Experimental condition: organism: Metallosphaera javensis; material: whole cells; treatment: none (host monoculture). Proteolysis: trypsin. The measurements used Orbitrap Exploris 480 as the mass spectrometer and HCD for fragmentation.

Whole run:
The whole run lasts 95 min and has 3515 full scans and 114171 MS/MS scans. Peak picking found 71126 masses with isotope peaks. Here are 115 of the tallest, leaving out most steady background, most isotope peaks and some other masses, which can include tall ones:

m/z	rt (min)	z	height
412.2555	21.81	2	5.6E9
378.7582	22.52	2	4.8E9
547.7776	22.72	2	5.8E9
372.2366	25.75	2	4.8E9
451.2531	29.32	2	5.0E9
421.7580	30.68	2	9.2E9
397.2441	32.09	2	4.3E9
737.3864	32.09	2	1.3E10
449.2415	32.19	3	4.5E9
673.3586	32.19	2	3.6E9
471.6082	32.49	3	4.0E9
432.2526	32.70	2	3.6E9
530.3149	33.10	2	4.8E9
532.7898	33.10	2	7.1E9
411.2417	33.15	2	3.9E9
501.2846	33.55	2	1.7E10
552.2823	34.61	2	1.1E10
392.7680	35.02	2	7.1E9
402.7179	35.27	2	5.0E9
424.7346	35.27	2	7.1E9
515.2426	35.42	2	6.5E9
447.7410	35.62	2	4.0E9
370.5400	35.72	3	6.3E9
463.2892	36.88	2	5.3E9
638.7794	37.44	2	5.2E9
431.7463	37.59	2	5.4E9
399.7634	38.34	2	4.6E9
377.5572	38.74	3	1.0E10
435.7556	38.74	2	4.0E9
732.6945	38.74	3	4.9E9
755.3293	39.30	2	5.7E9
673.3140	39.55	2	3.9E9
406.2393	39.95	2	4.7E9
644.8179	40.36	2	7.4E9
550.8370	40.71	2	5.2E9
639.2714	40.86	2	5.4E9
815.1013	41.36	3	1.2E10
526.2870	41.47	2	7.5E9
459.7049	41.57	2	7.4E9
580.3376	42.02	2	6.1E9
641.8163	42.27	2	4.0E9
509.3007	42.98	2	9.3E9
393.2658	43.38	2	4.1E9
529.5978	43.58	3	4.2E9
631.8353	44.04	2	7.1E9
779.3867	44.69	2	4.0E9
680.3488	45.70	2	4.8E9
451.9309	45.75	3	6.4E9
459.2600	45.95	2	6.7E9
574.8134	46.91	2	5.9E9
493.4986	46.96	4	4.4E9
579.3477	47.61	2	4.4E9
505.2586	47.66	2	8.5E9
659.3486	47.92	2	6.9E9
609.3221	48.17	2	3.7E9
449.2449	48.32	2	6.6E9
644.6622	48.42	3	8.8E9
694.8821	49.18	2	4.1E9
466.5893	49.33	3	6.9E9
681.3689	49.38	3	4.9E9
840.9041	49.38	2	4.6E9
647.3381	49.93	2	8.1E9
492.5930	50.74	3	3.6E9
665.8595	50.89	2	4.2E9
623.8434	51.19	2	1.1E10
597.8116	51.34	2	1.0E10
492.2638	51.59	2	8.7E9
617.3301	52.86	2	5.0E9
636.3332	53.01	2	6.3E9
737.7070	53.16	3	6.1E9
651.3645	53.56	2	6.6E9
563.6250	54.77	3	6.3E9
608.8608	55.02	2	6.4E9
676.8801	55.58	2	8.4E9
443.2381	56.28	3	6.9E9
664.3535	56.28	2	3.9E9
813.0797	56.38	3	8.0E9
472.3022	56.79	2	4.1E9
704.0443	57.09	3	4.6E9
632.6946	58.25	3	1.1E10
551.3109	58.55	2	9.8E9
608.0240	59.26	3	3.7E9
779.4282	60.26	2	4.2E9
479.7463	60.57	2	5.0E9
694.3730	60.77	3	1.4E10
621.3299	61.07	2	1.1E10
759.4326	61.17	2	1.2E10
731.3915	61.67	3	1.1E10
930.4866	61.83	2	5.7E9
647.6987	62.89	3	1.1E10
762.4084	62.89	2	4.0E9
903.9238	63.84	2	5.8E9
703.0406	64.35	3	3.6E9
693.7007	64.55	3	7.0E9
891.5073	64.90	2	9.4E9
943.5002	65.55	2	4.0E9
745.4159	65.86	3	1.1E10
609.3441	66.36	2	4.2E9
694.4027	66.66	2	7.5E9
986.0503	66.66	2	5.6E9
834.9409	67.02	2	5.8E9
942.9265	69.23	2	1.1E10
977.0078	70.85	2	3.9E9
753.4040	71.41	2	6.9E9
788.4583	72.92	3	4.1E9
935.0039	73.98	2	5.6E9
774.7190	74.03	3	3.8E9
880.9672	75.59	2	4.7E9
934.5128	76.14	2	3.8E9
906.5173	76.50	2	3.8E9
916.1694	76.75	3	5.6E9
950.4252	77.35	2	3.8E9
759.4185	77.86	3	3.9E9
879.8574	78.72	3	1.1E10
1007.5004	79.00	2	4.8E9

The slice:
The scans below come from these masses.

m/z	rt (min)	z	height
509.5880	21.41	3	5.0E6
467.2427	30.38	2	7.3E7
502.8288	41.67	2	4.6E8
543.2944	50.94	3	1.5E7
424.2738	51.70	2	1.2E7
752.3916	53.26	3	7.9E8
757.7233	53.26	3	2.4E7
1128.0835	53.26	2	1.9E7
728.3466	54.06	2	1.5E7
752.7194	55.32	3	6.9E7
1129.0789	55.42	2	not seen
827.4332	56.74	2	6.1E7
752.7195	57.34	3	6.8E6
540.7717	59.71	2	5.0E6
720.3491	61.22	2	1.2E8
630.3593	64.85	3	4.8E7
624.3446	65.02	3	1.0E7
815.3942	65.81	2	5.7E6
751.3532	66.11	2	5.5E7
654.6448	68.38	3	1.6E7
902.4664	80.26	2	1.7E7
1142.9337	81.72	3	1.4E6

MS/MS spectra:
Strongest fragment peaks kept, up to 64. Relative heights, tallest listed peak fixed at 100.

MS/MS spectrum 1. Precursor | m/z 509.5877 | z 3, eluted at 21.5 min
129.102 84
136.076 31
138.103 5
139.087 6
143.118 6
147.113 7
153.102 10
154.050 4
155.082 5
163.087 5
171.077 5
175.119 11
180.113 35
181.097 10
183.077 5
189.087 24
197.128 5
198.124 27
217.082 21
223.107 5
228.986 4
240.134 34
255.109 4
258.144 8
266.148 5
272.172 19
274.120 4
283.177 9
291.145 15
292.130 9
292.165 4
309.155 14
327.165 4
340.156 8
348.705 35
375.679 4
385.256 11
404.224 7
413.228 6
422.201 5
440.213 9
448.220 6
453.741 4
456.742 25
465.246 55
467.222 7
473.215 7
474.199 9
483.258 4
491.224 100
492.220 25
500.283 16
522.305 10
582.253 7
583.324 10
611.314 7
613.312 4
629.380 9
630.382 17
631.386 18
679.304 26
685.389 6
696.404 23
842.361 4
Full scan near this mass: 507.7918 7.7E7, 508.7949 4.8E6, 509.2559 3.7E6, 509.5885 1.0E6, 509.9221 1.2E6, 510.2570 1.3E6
Likeliest peptide: unassigned

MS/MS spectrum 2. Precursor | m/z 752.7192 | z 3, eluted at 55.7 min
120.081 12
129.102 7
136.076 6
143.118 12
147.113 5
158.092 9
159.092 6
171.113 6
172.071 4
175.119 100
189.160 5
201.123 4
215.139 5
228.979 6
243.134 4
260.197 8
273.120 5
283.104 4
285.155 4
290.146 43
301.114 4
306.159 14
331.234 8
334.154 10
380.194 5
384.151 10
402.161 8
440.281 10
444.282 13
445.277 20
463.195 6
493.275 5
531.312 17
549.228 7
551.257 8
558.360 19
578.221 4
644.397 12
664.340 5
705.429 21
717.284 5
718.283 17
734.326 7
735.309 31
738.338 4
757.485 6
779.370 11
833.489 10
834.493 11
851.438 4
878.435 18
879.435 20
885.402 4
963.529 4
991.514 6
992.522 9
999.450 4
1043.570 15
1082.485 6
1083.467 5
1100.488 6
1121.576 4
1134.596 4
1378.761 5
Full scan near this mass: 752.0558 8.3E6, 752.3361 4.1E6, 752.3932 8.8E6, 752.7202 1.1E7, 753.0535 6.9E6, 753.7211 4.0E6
Likeliest peptide: GLNMGHQFNTLGNN[Deamidated]LISPTVK
Probability: 50%
Other possibilities: GLNMGHQFNTLGN[Deamidated]NLISPTVK (prob. 50%)
Ion assignments (first sequence): immonium F 120.08; y(1)-H2O+ 129.10; a(2)+ 143.12; y(1)+ 147.11; b(2)+ 171.11; b(3)+ 285.16; y(4)+ 444.28; y(5)+ 531.31; y(6)+ 644.40; b(7)+ 738.34; y(7)+ 757.49; b(8)+ 885.40; b(9)+ 999.45; y(10)+ 1043.57; b(10)-H2O+ 1082.49; b(10)-NH3+ 1083.47; b(10)+ 1100.49

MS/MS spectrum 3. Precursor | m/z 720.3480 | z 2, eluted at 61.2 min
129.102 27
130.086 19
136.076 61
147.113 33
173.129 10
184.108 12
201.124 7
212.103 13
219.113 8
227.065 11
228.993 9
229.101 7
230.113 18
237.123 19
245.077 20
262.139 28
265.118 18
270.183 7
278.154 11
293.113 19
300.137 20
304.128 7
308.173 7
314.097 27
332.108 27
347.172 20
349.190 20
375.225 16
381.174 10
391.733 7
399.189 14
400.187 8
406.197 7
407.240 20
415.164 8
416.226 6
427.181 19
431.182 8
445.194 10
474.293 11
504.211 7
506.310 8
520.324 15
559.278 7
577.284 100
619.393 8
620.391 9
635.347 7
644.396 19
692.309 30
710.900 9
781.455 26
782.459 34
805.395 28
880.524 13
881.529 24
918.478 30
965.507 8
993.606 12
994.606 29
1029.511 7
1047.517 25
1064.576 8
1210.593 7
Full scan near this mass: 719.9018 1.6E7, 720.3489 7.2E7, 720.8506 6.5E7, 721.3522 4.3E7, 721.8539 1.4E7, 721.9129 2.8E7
Likeliest peptide: AGTYELLDPMAMK
Probability: 99%
Ion assignments: y(1)-H2O+ 129.10; y(1)-NH3+ 130.09; immonium Y 136.08; y(1)+ 147.11; b(3)-H2O+ 212.10; b(3)+ 230.11; y(2)+ 278.15; internal-PMA 300.14; y(3)+ 349.19; internal-YEL 406.20; internal-DPMA 415.16; b(5)-H2O+ 504.21; y(5)+ 577.28; y(6)+ 692.31; y(7)+ 805.40; y(8)+ 918.48; y(9)-H2O+ 1029.51; y(9)+ 1047.52; y(10)+ 1210.59

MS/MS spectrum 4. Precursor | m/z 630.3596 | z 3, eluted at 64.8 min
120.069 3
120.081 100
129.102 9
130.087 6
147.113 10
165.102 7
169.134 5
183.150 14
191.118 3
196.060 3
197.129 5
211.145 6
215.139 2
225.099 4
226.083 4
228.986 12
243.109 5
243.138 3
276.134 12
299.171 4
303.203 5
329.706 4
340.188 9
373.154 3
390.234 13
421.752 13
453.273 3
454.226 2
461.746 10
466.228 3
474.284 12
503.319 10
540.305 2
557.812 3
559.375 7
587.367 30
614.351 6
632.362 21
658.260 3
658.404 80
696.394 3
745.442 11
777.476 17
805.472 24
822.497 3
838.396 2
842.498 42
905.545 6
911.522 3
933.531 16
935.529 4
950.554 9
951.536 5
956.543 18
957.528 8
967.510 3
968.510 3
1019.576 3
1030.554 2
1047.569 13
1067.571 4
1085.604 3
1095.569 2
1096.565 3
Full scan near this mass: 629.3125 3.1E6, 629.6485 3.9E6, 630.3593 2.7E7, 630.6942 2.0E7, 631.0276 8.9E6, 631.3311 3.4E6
Likeliest peptide: RGLFLAFQNPIEISGVK
Probability: 99%
Ion assignments: immonium F 120.08; y(1)-H2O+ 129.10; y(1)-NH3+ 130.09; y(1)+ 147.11; internal-PI-CO 183.15; internal-PI 211.15; internal-QN 243.11; internal-FQ 276.13; y(3)+ 303.20; b(6)++ 329.71; internal-PIE 340.19; y(4)+ 390.23; y(8)++ 421.75; internal-PIEI 453.27; b(4)+ 474.28; y(5)+ 503.32; internal-PIEIS 540.31; a(5)+ 559.38; b(5)+ 587.37; y(6)-H2O+ 614.35; y(6)+ 632.36; b(6)+ 658.40; y(7)+ 745.44; a(7)+ 777.48; b(7)+ 805.47; y(8)+ 842.50; b(8)+ 933.53; y(9)+ 956.54; a(9)+ 1019.58; b(9)-NH3+ 1030.55; b(9)+ 1047.57; y(10)-NH3+ 1067.57

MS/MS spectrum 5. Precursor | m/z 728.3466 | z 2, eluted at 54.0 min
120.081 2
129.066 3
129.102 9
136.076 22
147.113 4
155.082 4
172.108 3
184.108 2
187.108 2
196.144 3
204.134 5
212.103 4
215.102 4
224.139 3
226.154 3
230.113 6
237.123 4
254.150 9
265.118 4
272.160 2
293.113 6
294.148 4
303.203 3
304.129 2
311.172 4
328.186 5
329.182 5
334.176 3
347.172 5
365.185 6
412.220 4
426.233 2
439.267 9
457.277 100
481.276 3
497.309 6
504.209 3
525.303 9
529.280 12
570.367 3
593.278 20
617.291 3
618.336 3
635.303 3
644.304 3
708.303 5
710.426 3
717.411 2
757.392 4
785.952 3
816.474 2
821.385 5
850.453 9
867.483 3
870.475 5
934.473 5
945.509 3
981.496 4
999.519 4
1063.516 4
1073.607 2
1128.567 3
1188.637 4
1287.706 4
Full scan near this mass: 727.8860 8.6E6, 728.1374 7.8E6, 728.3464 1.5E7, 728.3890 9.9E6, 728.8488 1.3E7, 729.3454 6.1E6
Relative to scan 3, the neutral mass is about 16.00 Da heavier. Recurring here: scan 3's b(3)+ and y(1)+. Shifted by that mass: scan 3's y(2)+ to 294.15, y(3)+ to 365.19, y(5)+ to 593.28, y(6)+ to 708.30, y(7)+ to 821.39.
Likeliest peptide: AGTYELLDPMAM[Oxidation]K
Probability: 99%
Ion assignments: b(2)+ 129.07; y(1)-H2O+ 129.10; immonium Y 136.08; y(1)+ 147.11; b(3)-H2O+ 212.10; b(3)+ 230.11; y(2)+ 294.15; y(3)-H2O+ 347.17; y(3)+ 365.19; b(5)-H2O+ 504.21; y(5)-CH4SO+ 529.28; y(5)+ 593.28; b(6)-H2O+ 617.29; b(6)+ 635.30; y(6)-CH4SO+ 644.30; y(6)+ 708.30; y(7)-CH4SO+ 757.39; y(7)+ 821.39; y(8)-CH4SO+ 870.48; y(8)+ 934.47; y(9)-CH4SO+ 999.52; y(9)+ 1063.52

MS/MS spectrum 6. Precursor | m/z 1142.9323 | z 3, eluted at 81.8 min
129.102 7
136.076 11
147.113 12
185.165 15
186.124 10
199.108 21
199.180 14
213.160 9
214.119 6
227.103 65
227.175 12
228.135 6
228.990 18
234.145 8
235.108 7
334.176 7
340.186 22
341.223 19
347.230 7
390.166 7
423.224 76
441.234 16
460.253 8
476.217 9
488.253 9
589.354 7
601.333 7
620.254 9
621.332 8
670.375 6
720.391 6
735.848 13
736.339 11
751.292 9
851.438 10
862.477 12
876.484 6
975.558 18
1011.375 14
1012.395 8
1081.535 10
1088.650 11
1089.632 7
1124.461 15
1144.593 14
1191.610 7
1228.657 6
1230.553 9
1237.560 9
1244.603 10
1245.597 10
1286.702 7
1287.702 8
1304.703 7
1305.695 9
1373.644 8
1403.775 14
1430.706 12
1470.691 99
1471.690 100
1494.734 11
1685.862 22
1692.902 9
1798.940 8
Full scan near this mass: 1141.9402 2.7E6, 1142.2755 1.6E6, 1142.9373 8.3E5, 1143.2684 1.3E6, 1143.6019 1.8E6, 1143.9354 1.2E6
Likeliest peptide: IVSTGYIQLLSEVPELTIPEYTEMMELLSK
Probability: 99%
Ion assignments: y(1)-H2O+ 129.10; immonium Y 136.08; y(1)+ 147.11; a(2)+ 185.17; b(2)+ 213.16; y(2)+ 234.15; internal-GYI 334.18; internal-PEL 340.19; y(3)+ 347.23; internal-PEY 390.17; internal-PELT 441.23; y(5)+ 589.35; internal-PEYTE 620.25; b(6)+ 621.33; y(6)+ 720.39; y(12)++ 735.85; y(7)+ 851.44; b(8)+ 862.48; b(9)+ 975.56; y(9)+ 1081.54; b(10)+ 1088.65; y(10)+ 1244.60; y(10)+ isotope 1245.60; b(12)-H2O+ 1286.70; b(12)-NH3+ 1287.70; b(12)+ 1304.70; b(12)+ isotope 1305.70; y(11)+ 1373.64; b(13)+ 1403.78; y(12)+ 1470.69; y(12)+ isotope 1471.69

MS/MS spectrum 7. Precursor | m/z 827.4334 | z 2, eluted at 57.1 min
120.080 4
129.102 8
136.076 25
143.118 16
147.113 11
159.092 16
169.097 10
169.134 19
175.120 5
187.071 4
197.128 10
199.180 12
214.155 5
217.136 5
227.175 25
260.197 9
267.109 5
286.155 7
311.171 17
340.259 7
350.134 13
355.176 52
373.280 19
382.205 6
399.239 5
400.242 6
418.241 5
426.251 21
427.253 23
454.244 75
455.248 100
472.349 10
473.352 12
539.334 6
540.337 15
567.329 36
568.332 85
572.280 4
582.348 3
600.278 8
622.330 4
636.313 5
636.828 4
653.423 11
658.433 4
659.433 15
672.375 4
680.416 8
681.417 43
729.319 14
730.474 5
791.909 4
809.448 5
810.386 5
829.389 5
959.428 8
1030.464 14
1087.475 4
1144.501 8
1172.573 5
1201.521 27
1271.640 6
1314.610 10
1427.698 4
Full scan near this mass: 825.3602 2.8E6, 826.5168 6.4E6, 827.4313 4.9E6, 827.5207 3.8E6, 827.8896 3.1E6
Likeliest peptide: ILLLGGGGYNYDATAR
Probability: 99%
Ion assignments: immonium Y 136.08; y(1)+ 175.12; a(2)+ 199.18; b(2)+ 227.18; b(3)+ 340.26; internal-YDA 350.13; y(4)+ 418.24; b(8)+ 681.42; y(7)+ 810.39; y(9)+ 1030.46; y(10)+ 1087.48; y(11)+ 1144.50; y(12)+ 1201.52; y(13)+ 1314.61; y(14)+ 1427.70

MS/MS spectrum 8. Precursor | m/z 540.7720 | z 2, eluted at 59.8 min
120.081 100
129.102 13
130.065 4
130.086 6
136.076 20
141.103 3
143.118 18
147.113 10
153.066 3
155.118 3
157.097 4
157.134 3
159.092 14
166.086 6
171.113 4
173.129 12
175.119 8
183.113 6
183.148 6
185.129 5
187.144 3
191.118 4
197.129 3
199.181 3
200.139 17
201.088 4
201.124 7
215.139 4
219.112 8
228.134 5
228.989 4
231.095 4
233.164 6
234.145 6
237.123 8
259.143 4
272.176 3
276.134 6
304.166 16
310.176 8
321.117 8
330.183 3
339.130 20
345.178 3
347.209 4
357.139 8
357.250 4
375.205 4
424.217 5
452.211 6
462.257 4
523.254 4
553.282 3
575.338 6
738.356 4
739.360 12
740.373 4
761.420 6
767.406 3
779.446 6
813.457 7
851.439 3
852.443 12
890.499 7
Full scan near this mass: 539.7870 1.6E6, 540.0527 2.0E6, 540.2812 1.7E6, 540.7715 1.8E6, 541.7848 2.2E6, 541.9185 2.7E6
Likeliest peptide: DGFWIVESK
Probability: 99%
Ion assignments: immonium F 120.08; y(1)-H2O+ 129.10; y(1)-NH3+ 130.09; y(1)+ 147.11; immonium W 159.09; y(2)+ 234.15; y(3)-H2O+ 345.18; y(4)+ 462.26; y(5)+ 575.34; y(6)+ 761.42

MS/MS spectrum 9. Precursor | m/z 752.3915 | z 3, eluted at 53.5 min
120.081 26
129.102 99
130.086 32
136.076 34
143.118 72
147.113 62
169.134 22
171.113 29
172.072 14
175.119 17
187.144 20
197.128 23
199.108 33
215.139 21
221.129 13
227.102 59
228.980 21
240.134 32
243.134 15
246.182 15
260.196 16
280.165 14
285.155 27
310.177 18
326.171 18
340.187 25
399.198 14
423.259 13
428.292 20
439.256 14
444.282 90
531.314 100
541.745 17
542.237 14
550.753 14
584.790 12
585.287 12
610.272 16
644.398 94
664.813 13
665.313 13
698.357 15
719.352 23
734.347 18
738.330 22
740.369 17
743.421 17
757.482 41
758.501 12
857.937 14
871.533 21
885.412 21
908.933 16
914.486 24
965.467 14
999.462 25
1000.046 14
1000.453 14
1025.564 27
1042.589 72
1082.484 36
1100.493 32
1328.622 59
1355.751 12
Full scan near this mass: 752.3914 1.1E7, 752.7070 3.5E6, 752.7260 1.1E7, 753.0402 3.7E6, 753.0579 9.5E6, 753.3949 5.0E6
Likeliest peptide: GLNMGHQFNTLGNNLISPTVK
Probability: 99%
Ion assignments: immonium F 120.08; y(1)-H2O+ 129.10; y(1)-NH3+ 130.09; a(2)+ 143.12; y(1)+ 147.11; b(2)+ 171.11; internal-GN 172.07; internal-TL-CO 187.14; internal-TL-H2O 197.13; internal-PT 199.11; internal-TL 215.14; y(2)+ 246.18; b(3)+ 285.16; internal-LGNN 399.20; y(4)+ 444.28; y(5)+ 531.31; b(10)-H2O++ 541.75; b(10)-NH3++ 542.24; b(10)++ 550.75; b(6)+ 610.27; y(6)+ 644.40; b(7)+ 738.33; y(7)+ 757.48; y(8)+ 871.53; b(8)+ 885.41; y(10)-NH3+ 1025.56; y(10)+ 1042.59; b(10)-H2O+ 1082.48; b(10)+ 1100.49

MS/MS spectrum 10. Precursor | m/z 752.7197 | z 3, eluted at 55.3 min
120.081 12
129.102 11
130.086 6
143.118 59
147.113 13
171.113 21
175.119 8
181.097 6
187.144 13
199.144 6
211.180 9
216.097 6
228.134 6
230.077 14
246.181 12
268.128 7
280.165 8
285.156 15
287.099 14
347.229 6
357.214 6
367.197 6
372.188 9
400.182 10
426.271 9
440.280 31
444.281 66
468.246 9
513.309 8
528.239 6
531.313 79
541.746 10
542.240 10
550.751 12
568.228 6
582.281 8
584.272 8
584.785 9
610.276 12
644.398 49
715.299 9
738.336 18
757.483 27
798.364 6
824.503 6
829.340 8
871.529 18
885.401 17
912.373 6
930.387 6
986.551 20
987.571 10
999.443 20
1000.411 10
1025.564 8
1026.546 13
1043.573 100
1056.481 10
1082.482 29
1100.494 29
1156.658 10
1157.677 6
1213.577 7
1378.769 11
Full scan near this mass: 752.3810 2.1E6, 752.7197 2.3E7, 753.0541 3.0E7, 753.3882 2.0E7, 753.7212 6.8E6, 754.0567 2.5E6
Relative to scan 9, this peptide measures about 0.98 Da heavier. Recurring here: scan 9's b(10)++, y(1)+, y(2)+, y(4)+, y(5)+, y(6)+, y(7)+ and y(8)+. Moved by the same mass: scan 9's y(10)+ to 1043.57.
Likeliest peptide: GLNMGHQFNTLGN[Deamidated]NLISPTVK
Probability: 90%
Other possibilities: GLNMGHQFNTLGNN[Deamidated]LISPTVK (prob. 10%)
Ion assignments (first sequence): immonium F 120.08; y(1)-H2O+ 129.10; y(1)-NH3+ 130.09; a(2)+ 143.12; y(1)+ 147.11; b(2)+ 171.11; internal-NT 216.10; internal-LN 228.13; internal-N[Deamidated]N 230.08; y(2)+ 246.18; b(3)-NH3+ 268.13; b(3)+ 285.16; internal-GN[Deamidated]N 287.10; y(3)+ 347.23; internal-LGN[Deamidated]N 400.18; y(4)-H2O+ 426.27; y(4)+ 444.28; y(5)+ 531.31; b(10)-H2O++ 541.75; b(10)-NH3++ 542.24; b(10)++ 550.75; a(6)+ 582.28; b(6)+ 610.28; y(6)+ 644.40; b(7)+ 738.34; y(7)+ 757.48; b(15)-NH3++ 798.36; y(8)+ 871.53; b(8)+ 885.40; y(9)+ 986.55; b(9)+ 999.44; y(10)-H2O+ 1025.56; y(10)-NH3+ 1026.55; y(10)+ 1043.57; b(10)-H2O+ 1082.48; b(10)+ 1100.49; y(11)+ 1156.66; b(11)+ 1213.58

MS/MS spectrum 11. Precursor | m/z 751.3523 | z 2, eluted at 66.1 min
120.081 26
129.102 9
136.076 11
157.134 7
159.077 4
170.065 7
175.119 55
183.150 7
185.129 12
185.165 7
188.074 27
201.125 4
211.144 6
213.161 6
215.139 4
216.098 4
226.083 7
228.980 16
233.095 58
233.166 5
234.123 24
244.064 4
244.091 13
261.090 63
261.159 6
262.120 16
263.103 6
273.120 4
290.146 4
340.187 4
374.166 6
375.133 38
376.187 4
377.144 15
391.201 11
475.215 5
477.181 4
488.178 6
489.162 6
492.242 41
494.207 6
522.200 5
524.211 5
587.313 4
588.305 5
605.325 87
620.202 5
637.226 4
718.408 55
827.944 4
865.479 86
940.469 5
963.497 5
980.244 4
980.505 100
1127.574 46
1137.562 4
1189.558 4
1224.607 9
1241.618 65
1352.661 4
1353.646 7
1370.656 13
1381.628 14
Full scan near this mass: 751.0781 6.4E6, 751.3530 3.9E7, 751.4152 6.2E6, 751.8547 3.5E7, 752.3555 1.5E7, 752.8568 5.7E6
Likeliest peptide: MENFDFILTTDR
Probability: 99%
Ion assignments: immonium F 120.08; y(1)+ 175.12; internal-LT 215.14; internal-EN-CO 216.10; internal-EN-H2O 226.08; a(2)+ 233.10; internal-FI-CO 233.17; internal-NF-CO 234.12; internal-EN 244.09; b(2)+ 261.09; internal-FI 261.16; internal-NF 262.12; internal-FD 263.10; y(2)-NH3+ 273.12; y(2)+ 290.15; y(3)-NH3+ 374.17; b(3)+ 375.13; internal-DFI 376.19; internal-NFD 377.14; y(4)-NH3+ 475.22; y(4)+ 492.24; a(4)+ 494.21; b(4)+ 522.20; internal-NFDF 524.21; y(5)-H2O+ 587.31; y(5)-NH3+ 588.31; y(5)+ 605.33; b(5)-NH3+ 620.20; b(5)+ 637.23; y(6)+ 718.41; y(7)+ 865.48; y(8)+ 980.51; y(9)+ 1127.57; y(10)+ 1241.62; y(11)+ 1370.66

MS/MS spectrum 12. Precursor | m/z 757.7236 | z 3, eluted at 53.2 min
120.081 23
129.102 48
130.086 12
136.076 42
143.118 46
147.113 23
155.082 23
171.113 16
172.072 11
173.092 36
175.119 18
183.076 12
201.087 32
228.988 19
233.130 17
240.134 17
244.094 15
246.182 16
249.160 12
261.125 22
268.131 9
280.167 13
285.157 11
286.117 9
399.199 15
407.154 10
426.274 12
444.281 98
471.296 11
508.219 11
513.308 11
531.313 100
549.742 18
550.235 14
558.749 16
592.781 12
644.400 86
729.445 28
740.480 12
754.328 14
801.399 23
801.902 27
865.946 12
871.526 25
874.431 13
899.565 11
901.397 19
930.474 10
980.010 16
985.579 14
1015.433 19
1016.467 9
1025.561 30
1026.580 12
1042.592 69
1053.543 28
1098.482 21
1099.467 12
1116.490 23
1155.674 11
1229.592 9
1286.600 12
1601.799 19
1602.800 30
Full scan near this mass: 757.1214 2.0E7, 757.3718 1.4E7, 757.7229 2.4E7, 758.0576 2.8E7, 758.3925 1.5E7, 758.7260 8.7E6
Compared with scan 9, the neutral mass is about 16.00 Da heavier. Shared peaks include scan 9's b(3)+, y(1)+, y(2)+, y(4)+, y(5)+, y(6)+, y(8)+ and y(10)+. Shifted by that mass, divided by the ion's charge: that scan's b(7)+ to 754.33, b(8)+ to 901.40, b(10)+ to 1116.49, b(10)++ to 558.75.
Likeliest peptide: GLNM[Oxidation]GHQFNTLGNNLISPTVK
Probability: 99%
Ion assignments: immonium F 120.08; y(1)-H2O+ 129.10; y(1)-NH3+ 130.09; a(2)+ 143.12; y(1)+ 147.11; b(2)+ 171.11; internal-GN 172.07; y(2)+ 246.18; b(3)-NH3+ 268.13; b(3)+ 285.16; internal-GNN 286.12; internal-LGNN 399.20; y(4)-H2O+ 426.27; y(4)+ 444.28; b(9)++ 508.22; y(5)-H2O+ 513.31; y(5)+ 531.31; b(10)-H2O++ 549.74; b(10)-NH3++ 550.24; b(10)++ 558.75; y(6)+ 644.40; b(7)+ 754.33; y(8)+ 871.53; b(8)+ 901.40; y(9)+ 985.58; b(9)+ 1015.43; y(10)-NH3+ 1025.56; y(10)+ 1042.59; b(10)-H2O+ 1098.48; b(10)-NH3+ 1099.47; b(10)+ 1116.49; y(11)+ 1155.67; b(11)+ 1229.59; b(12)+ 1286.60

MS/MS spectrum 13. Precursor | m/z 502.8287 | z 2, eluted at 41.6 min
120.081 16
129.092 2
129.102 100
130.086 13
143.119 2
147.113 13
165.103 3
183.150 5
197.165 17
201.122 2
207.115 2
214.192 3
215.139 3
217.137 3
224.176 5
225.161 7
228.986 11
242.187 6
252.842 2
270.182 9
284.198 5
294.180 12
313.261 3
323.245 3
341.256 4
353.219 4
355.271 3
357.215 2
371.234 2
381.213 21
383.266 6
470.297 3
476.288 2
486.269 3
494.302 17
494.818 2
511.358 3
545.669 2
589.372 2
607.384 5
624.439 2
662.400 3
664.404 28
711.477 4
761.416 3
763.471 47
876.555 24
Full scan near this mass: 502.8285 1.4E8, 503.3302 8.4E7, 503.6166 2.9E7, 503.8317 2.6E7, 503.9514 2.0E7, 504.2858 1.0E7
Likeliest peptide: KLVGILSFK
Probability: 99%
Ion assignments: immonium F 120.08; y(1)-H2O+ 129.10; y(1)-NH3+ 130.09; y(1)+ 147.11; internal-LS 201.12; a(2)+ 214.19; b(2)-H2O+ 224.18; b(2)-NH3+ 225.16; b(2)+ 242.19; internal-LVG 270.18; internal-GIL 284.20; y(2)+ 294.18; a(3)+ 313.26; b(3)-H2O+ 323.25; b(3)+ 341.26; y(3)+ 381.21; internal-LVGI 383.27; y(4)-H2O+ 476.29; y(4)+ 494.30; b(5)+ 511.36; y(5)-H2O+ 589.37; y(5)+ 607.38; b(6)+ 624.44; y(6)+ 664.40; b(7)+ 711.48; y(7)+ 763.47; y(8)+ 876.56

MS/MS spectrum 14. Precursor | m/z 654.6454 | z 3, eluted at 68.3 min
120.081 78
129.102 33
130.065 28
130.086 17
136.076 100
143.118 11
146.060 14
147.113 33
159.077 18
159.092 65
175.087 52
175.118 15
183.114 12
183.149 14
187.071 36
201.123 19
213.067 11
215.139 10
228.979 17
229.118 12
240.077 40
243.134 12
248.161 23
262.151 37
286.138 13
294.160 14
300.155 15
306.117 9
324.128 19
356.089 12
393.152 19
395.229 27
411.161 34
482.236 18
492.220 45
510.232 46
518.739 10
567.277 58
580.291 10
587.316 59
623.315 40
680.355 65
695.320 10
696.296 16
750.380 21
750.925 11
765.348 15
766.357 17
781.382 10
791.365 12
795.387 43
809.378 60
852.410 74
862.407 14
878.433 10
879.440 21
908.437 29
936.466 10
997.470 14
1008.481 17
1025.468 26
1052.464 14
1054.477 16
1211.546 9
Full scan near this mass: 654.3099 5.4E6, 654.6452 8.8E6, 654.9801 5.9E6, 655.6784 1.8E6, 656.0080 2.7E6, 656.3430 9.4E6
Likeliest peptide: DLRNEFSYWYPLDSR picked at isotope +1
Probability: 99%
Ion assignments: immonium F 120.08; immonium Y 136.08; immonium W 159.09; y(1)+ 175.12; a(2)+ 201.12; b(2)+ 229.12; y(2)+ 262.15; y(5)++ 294.16; b(4)-NH3+ 482.24; y(5)+ 587.32; y(6)+ 750.38; b(7)+ 862.41; y(7)+ 936.47; a(8)+ 997.47; b(8)+ 1025.47; b(9)+ 1211.55

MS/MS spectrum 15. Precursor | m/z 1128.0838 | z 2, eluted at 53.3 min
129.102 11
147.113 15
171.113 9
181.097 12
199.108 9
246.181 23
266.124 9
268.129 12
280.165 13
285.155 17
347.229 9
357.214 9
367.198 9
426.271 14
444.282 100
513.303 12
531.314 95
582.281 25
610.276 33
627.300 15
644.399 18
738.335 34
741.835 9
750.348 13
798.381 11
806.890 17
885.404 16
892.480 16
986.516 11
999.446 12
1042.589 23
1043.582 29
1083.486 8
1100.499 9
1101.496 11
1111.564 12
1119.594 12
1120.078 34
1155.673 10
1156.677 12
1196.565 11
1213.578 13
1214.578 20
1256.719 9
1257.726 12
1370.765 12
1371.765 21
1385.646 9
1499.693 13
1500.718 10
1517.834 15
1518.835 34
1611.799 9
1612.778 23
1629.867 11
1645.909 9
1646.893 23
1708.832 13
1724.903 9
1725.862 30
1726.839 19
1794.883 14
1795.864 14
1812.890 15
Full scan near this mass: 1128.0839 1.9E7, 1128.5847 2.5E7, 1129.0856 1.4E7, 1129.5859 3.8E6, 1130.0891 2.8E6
The same neutral mass as scan 9, in a different charge state and at about the same time. Recurring here: that scan's b(8)+, b(10)+, y(1)+, y(2)+, y(4)+, y(5)+, y(6)+ and y(10)+.
Likeliest peptide: GLNMGHQFNTLGNNLISPTVK
Probability: 99%
Ion assignments: y(1)-H2O+ 129.10; y(1)+ 147.11; b(2)+ 171.11; internal-PT-H2O 181.10; internal-PT 199.11; y(2)+ 246.18; internal-HQ 266.12; b(3)-NH3+ 268.13; b(3)+ 285.16; y(3)+ 347.23; y(4)-H2O+ 426.27; y(4)+ 444.28; y(5)-H2O+ 513.30; y(5)+ 531.31; a(6)+ 582.28; b(6)+ 610.28; y(6)+ 644.40; b(7)+ 738.34; b(8)+ 885.40; b(9)+ 999.45; y(10)+ 1042.59; b(10)+ 1100.50; b(10)+ isotope 1101.50; y(11)+ 1155.67; y(11)+ isotope 1156.68; b(11)+ 1213.58; y(12)+ 1256.72; y(12)+ isotope 1257.73; y(13)+ 1370.77; y(14)+ 1517.83

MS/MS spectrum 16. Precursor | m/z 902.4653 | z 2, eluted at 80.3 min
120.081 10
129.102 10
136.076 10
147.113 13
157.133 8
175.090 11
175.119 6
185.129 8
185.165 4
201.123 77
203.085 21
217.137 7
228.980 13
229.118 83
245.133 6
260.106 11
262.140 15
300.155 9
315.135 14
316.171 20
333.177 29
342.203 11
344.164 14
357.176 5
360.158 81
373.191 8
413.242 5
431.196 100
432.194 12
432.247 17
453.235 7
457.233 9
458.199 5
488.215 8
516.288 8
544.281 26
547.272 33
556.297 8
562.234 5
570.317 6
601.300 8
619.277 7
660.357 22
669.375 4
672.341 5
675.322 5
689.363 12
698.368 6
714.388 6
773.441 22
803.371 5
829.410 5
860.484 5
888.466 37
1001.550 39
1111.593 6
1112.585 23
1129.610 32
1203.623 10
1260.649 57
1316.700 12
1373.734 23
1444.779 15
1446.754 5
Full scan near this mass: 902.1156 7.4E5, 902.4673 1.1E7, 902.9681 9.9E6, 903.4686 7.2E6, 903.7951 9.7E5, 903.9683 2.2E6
Likeliest peptide: DIMALMQLDLLDVADK
Probability: 99%
Ion assignments: y(1)-H2O+ 129.10; y(1)+ 147.11; internal-AL-CO 157.13; internal-MA-CO 175.09; internal-AL 185.13; a(2)+ 201.12; internal-MA 203.09; internal-IM-CO 217.14; b(2)+ 229.12; internal-IM 245.13; internal-MQ 260.11; y(2)+ 262.14; internal-IMA 316.17; y(3)+ 333.18; internal-LDL 342.20; internal-QLD 357.18; b(3)+ 360.16; internal-LMQ 373.19; b(4)+ 431.20; y(4)+ 432.25; internal-MQLD 488.22; a(5)+ 516.29; b(5)+ 544.28; y(5)+ 547.27; y(6)+ 660.36; b(6)+ 675.32; y(7)+ 773.44; y(8)+ 888.47; y(9)+ 1001.55; y(10)-H2O+ 1111.59; y(10)-NH3+ 1112.59; y(10)+ 1129.61; y(11)+ 1260.65; y(12)+ 1373.73; y(13)+ 1444.78

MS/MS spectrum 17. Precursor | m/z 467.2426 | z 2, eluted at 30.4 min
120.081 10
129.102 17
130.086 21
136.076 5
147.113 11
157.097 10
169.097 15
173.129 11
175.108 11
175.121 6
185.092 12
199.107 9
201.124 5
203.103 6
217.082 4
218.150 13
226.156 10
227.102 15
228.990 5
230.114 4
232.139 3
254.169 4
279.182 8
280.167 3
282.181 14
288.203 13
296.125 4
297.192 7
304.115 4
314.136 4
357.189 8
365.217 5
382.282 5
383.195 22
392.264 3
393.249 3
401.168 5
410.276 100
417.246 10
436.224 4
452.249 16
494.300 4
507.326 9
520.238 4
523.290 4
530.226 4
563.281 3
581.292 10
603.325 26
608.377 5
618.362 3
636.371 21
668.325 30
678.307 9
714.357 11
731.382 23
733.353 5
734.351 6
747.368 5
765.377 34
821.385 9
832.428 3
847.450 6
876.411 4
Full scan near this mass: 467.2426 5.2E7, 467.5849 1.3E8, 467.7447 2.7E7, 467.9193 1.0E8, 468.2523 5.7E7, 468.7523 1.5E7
Likeliest peptide: TTQWEIR
Probability: 98%
Ion assignments: a(2)+ 175.11; y(1)+ 175.12; b(2)-H2O+ 185.09; b(2)+ 203.10; y(2)+ 288.20; b(3)-NH3+ 314.14; y(5)-H2O++ 357.19; y(3)+ 417.25; y(4)+ 603.33; y(5)-NH3+ 714.36; y(5)+ 731.38; y(6)+ 832.43
Another precursor seems to contribute: KPAIPEPSESFAK [z=3] - y(1)+ 147.11; y(2)+ 218.15; b(2)+ 226.16; b(3)+ 297.19; y(3)+ 365.22; b(4)+ 410.28; y(4)+ 452.25; b(5)+ 507.33; y(5)+ 581.29; b(6)+ 636.37; y(6)+ 668.33; y(7)+ 765.38

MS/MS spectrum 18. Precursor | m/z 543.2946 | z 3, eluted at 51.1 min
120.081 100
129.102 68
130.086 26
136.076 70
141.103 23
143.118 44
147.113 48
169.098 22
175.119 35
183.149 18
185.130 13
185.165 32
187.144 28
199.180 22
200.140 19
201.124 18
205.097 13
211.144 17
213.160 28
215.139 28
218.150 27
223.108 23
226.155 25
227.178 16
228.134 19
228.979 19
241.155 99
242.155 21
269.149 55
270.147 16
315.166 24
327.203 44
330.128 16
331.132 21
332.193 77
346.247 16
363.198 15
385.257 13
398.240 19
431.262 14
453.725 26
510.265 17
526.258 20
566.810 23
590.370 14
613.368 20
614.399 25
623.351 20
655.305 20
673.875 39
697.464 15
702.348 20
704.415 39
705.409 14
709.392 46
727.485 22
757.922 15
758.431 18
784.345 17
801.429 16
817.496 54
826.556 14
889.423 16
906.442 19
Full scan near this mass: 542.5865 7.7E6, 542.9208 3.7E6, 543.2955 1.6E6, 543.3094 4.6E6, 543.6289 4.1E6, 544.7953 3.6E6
Likeliest peptide: LQLK[Methyl]TVFEEYTSR
Probability: 70%
Ion assignments: immonium F 120.08; immonium Y 136.08; y(1)+ 175.12; b(2)+ 242.16; y(3)+ 363.20; y(4)+ 526.26; y(5)+ 655.31; b(6)+ 697.46; y(6)+ 784.35

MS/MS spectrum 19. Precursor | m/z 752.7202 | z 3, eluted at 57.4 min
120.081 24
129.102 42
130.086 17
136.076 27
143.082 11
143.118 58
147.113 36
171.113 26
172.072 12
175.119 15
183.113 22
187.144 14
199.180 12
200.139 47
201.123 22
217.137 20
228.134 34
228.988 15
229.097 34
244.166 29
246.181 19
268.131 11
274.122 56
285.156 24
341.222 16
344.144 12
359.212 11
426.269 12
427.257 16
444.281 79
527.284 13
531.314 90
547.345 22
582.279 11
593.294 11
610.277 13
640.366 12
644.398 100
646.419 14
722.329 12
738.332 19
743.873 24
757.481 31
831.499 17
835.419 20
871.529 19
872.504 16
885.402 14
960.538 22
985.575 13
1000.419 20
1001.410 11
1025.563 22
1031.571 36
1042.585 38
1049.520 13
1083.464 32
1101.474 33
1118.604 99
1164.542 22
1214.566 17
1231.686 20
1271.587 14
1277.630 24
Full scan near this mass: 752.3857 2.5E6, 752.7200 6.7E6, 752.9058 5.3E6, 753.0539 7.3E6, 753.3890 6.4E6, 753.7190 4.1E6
The same precursor as scan 10, but 2 min later. A modification may sit on another residue here, which would move the fragments between the two sites. Recurring here: scan 10's b(8)+, y(1)+, y(2)+, y(4)+, y(5)+, y(6)+, y(7)+ and y(8)+.
Likeliest peptide: GLNMGHQFN[Deamidated]TLGNNLISPTVK
Probability: 99%
Ion assignments: immonium F 120.08; y(1)-H2O+ 129.10; y(1)-NH3+ 130.09; a(2)+ 143.12; y(1)+ 147.11; b(2)+ 171.11; internal-GN 172.07; internal-IS-H2O 183.11; internal-LN-CO 200.14; internal-IS 201.12; internal-LN 228.13; y(2)+ 246.18; b(3)-NH3+ 268.13; b(3)+ 285.16; y(4)-H2O+ 426.27; y(4)-NH3+ 427.26; y(4)+ 444.28; y(5)+ 531.31; a(6)+ 582.28; b(6)+ 610.28; y(6)+ 644.40; b(7)+ 738.33; y(7)+ 757.48; y(8)+ 871.53; b(8)+ 885.40; y(9)+ 985.58; b(9)+ 1000.42; y(10)-NH3+ 1025.56; y(10)+ 1042.59; b(10)-H2O+ 1083.46; b(10)+ 1101.47; b(11)+ 1214.57; b(12)+ 1271.59

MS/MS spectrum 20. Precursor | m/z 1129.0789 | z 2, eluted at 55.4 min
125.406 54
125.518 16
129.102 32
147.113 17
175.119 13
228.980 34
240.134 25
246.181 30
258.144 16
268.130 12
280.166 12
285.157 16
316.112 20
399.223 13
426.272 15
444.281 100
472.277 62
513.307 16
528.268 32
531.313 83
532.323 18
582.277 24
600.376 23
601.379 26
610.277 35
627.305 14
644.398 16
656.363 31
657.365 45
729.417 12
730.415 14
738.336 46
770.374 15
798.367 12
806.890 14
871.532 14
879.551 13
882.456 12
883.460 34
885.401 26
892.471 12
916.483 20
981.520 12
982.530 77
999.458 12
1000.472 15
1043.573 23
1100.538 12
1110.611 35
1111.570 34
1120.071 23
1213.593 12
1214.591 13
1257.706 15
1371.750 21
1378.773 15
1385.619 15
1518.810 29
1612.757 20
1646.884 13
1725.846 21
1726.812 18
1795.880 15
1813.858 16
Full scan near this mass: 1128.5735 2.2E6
Likeliest peptide: GLNMGHQFNTLGN[Deamidated]NLISPTVK picked at isotope +1
Probability: 90%
Ion assignments: y(1)-H2O+ 129.10; y(1)+ 147.11; y(2)+ 246.18; b(3)-NH3+ 268.13; b(3)+ 285.16; internal-ISPT 399.22; y(4)-H2O+ 426.27; y(4)+ 444.28; y(5)-H2O+ 513.31; y(5)+ 531.31; b(6)+ 610.28; y(6)+ 644.40; b(7)+ 738.34; b(15)-NH3++ 798.37; b(15)++ 806.89; y(8)+ 871.53; y(16)-H2O++ 883.46; b(8)+ 885.40; y(16)++ 892.47; b(9)+ 999.46; y(10)+ 1043.57; precursor-NH3++ 1120.07; b(11)+ 1213.59; b(11)+ isotope 1214.59; y(12)+ 1257.71; y(13)+ 1371.75; b(13)+ 1385.62; y(14)+ 1518.81; b(15)+ 1612.76; y(15)+ 1646.88; b(16)+ 1725.85

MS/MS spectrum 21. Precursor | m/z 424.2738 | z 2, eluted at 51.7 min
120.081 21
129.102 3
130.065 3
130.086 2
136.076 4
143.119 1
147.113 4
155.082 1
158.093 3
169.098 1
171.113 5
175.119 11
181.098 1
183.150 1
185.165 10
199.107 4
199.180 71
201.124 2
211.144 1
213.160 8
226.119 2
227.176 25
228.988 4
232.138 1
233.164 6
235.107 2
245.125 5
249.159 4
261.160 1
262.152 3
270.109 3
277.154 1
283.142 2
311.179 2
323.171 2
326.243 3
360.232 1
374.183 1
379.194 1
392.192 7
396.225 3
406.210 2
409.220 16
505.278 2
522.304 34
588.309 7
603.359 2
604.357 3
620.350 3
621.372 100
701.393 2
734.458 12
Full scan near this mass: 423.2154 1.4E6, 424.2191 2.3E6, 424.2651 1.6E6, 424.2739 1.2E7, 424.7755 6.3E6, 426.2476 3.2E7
Likeliest peptide: LIVLFSR
Probability: 99%
Ion assignments: immonium F 120.08; y(1)-NH3+ 158.09; y(1)+ 175.12; internal-IV-CO 185.17; a(2)+ 199.18; internal-IV 213.16; b(2)+ 227.18; internal-LF-CO 233.16; internal-FS 235.11; y(2)-NH3+ 245.13; internal-LF 261.16; y(2)+ 262.15; b(3)+ 326.24; y(3)-NH3+ 392.19; y(3)+ 409.22; y(4)-NH3+ 505.28; y(4)+ 522.30; y(5)-H2O+ 603.36; y(5)+ 621.37; y(6)+ 734.46

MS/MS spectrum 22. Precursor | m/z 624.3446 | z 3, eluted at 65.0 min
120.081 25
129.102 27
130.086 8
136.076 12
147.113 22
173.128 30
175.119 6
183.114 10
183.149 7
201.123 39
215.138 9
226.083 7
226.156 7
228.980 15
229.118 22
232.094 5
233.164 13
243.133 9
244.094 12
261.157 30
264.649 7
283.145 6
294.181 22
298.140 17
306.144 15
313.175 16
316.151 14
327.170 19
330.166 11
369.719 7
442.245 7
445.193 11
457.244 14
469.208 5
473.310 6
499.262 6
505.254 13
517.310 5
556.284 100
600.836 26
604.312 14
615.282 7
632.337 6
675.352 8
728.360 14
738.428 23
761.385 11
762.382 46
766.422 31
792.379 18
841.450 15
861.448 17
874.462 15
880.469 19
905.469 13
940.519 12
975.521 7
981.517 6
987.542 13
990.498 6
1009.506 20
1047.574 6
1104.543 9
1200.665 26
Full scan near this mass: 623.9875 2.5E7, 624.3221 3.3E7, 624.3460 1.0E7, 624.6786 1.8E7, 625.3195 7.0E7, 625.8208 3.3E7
Likeliest peptide: IDSIEIPKEMEILVNK
Probability: 90%
Ion assignments: y(1)-H2O+ 129.10; y(1)-NH3+ 130.09; y(1)+ 147.11; a(2)+ 201.12; b(2)+ 229.12; y(2)+ 261.16; b(3)-H2O+ 298.14; b(3)+ 316.15; internal-SIE 330.17; internal-DSIE 445.19; y(4)+ 473.31; y(10)++ 600.84; internal-PKEME 615.28; y(8)+ 975.52; y(10)+ 1200.67
Another precursor seems to contribute: DRGIGGPLNEVSAFYFK [z=3] - y(2)+ 294.18; b(4)+ 442.25; y(3)+ 457.24; b(5)+ 499.26; b(6)+ 556.28; y(4)+ 604.31; y(5)+ 675.35; y(6)+ 762.38; b(8)+ 766.42; y(7)+ 861.45; b(9)+ 880.47; y(8)+ 990.50; b(10)+ 1009.51; y(9)+ 1104.54

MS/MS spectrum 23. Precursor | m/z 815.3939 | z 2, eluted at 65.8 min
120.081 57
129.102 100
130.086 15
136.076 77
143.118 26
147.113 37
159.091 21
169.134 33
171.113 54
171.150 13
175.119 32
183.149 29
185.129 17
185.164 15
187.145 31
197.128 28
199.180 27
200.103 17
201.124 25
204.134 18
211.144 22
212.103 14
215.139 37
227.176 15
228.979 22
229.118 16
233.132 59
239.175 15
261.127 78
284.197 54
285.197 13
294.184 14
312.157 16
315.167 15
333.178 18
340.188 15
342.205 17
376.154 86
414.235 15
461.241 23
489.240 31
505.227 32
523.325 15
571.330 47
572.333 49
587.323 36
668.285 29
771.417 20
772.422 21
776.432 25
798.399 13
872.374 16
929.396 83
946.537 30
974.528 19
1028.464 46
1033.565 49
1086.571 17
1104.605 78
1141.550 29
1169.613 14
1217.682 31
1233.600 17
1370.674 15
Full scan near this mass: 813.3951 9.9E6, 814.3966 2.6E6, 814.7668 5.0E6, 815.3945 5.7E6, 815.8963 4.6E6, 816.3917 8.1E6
Likeliest peptide: M[Oxidation]LDILVGGFYGDEGK
Probability: 99%
Ion assignments: immonium F 120.08; y(1)-H2O+ 129.10; y(1)-NH3+ 130.09; immonium Y 136.08; y(1)+ 147.11; b(2)-CH4SO+ 197.13; y(2)+ 204.13; a(2)+ 233.13; b(2)+ 261.13; b(3)-CH4SO+ 312.16; y(3)-H2O+ 315.17; y(3)+ 333.18; internal-LDI 342.21; b(3)+ 376.15; a(4)+ 461.24; b(4)+ 489.24; y(5)+ 505.23; y(6)+ 668.29; y(8)+ 872.37; y(9)+ 929.40; y(10)+ 1028.46; y(11)+ 1141.55

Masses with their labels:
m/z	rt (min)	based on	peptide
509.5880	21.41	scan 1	no label
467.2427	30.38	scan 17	TTQWEIR
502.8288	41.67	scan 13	KLVGILSFK
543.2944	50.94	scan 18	LQLK[Methyl]TVFEEYTSR (uncertain)
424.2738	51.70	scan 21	LIVLFSR
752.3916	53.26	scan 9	GLNMGHQFNTLGNNLISPTVK
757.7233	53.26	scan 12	GLNM[Oxidation]GHQFNTLGNNLISPTVK
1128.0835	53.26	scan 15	GLNMGHQFNTLGNNLISPTVK
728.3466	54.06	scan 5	AGTYELLDPMAM[Oxidation]K
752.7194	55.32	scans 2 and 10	GLNMGHQFNTLGN[Deamidated]NLISPTVK (site uncertain)
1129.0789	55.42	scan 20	GLNMGHQFNTLGN[Deamidated]NLISPTVK picked at isotope +1
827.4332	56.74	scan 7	ILLLGGGGYNYDATAR
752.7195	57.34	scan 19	GLNMGHQFN[Deamidated]TLGNNLISPTVK
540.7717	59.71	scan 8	DGFWIVESK
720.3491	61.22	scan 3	AGTYELLDPMAMK
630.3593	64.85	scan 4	RGLFLAFQNPIEISGVK
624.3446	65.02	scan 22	IDSIEIPKEMEILVNK
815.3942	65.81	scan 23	M[Oxidation]LDILVGGFYGDEGK
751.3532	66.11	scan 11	MENFDFILTTDR
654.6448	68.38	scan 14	DLRNEFSYWYPLDSR picked at isotope +1
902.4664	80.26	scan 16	DIMALMQLDLLDVADK
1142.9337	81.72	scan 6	IVSTGYIQLLSEVPELTIPEYTEMMELLSK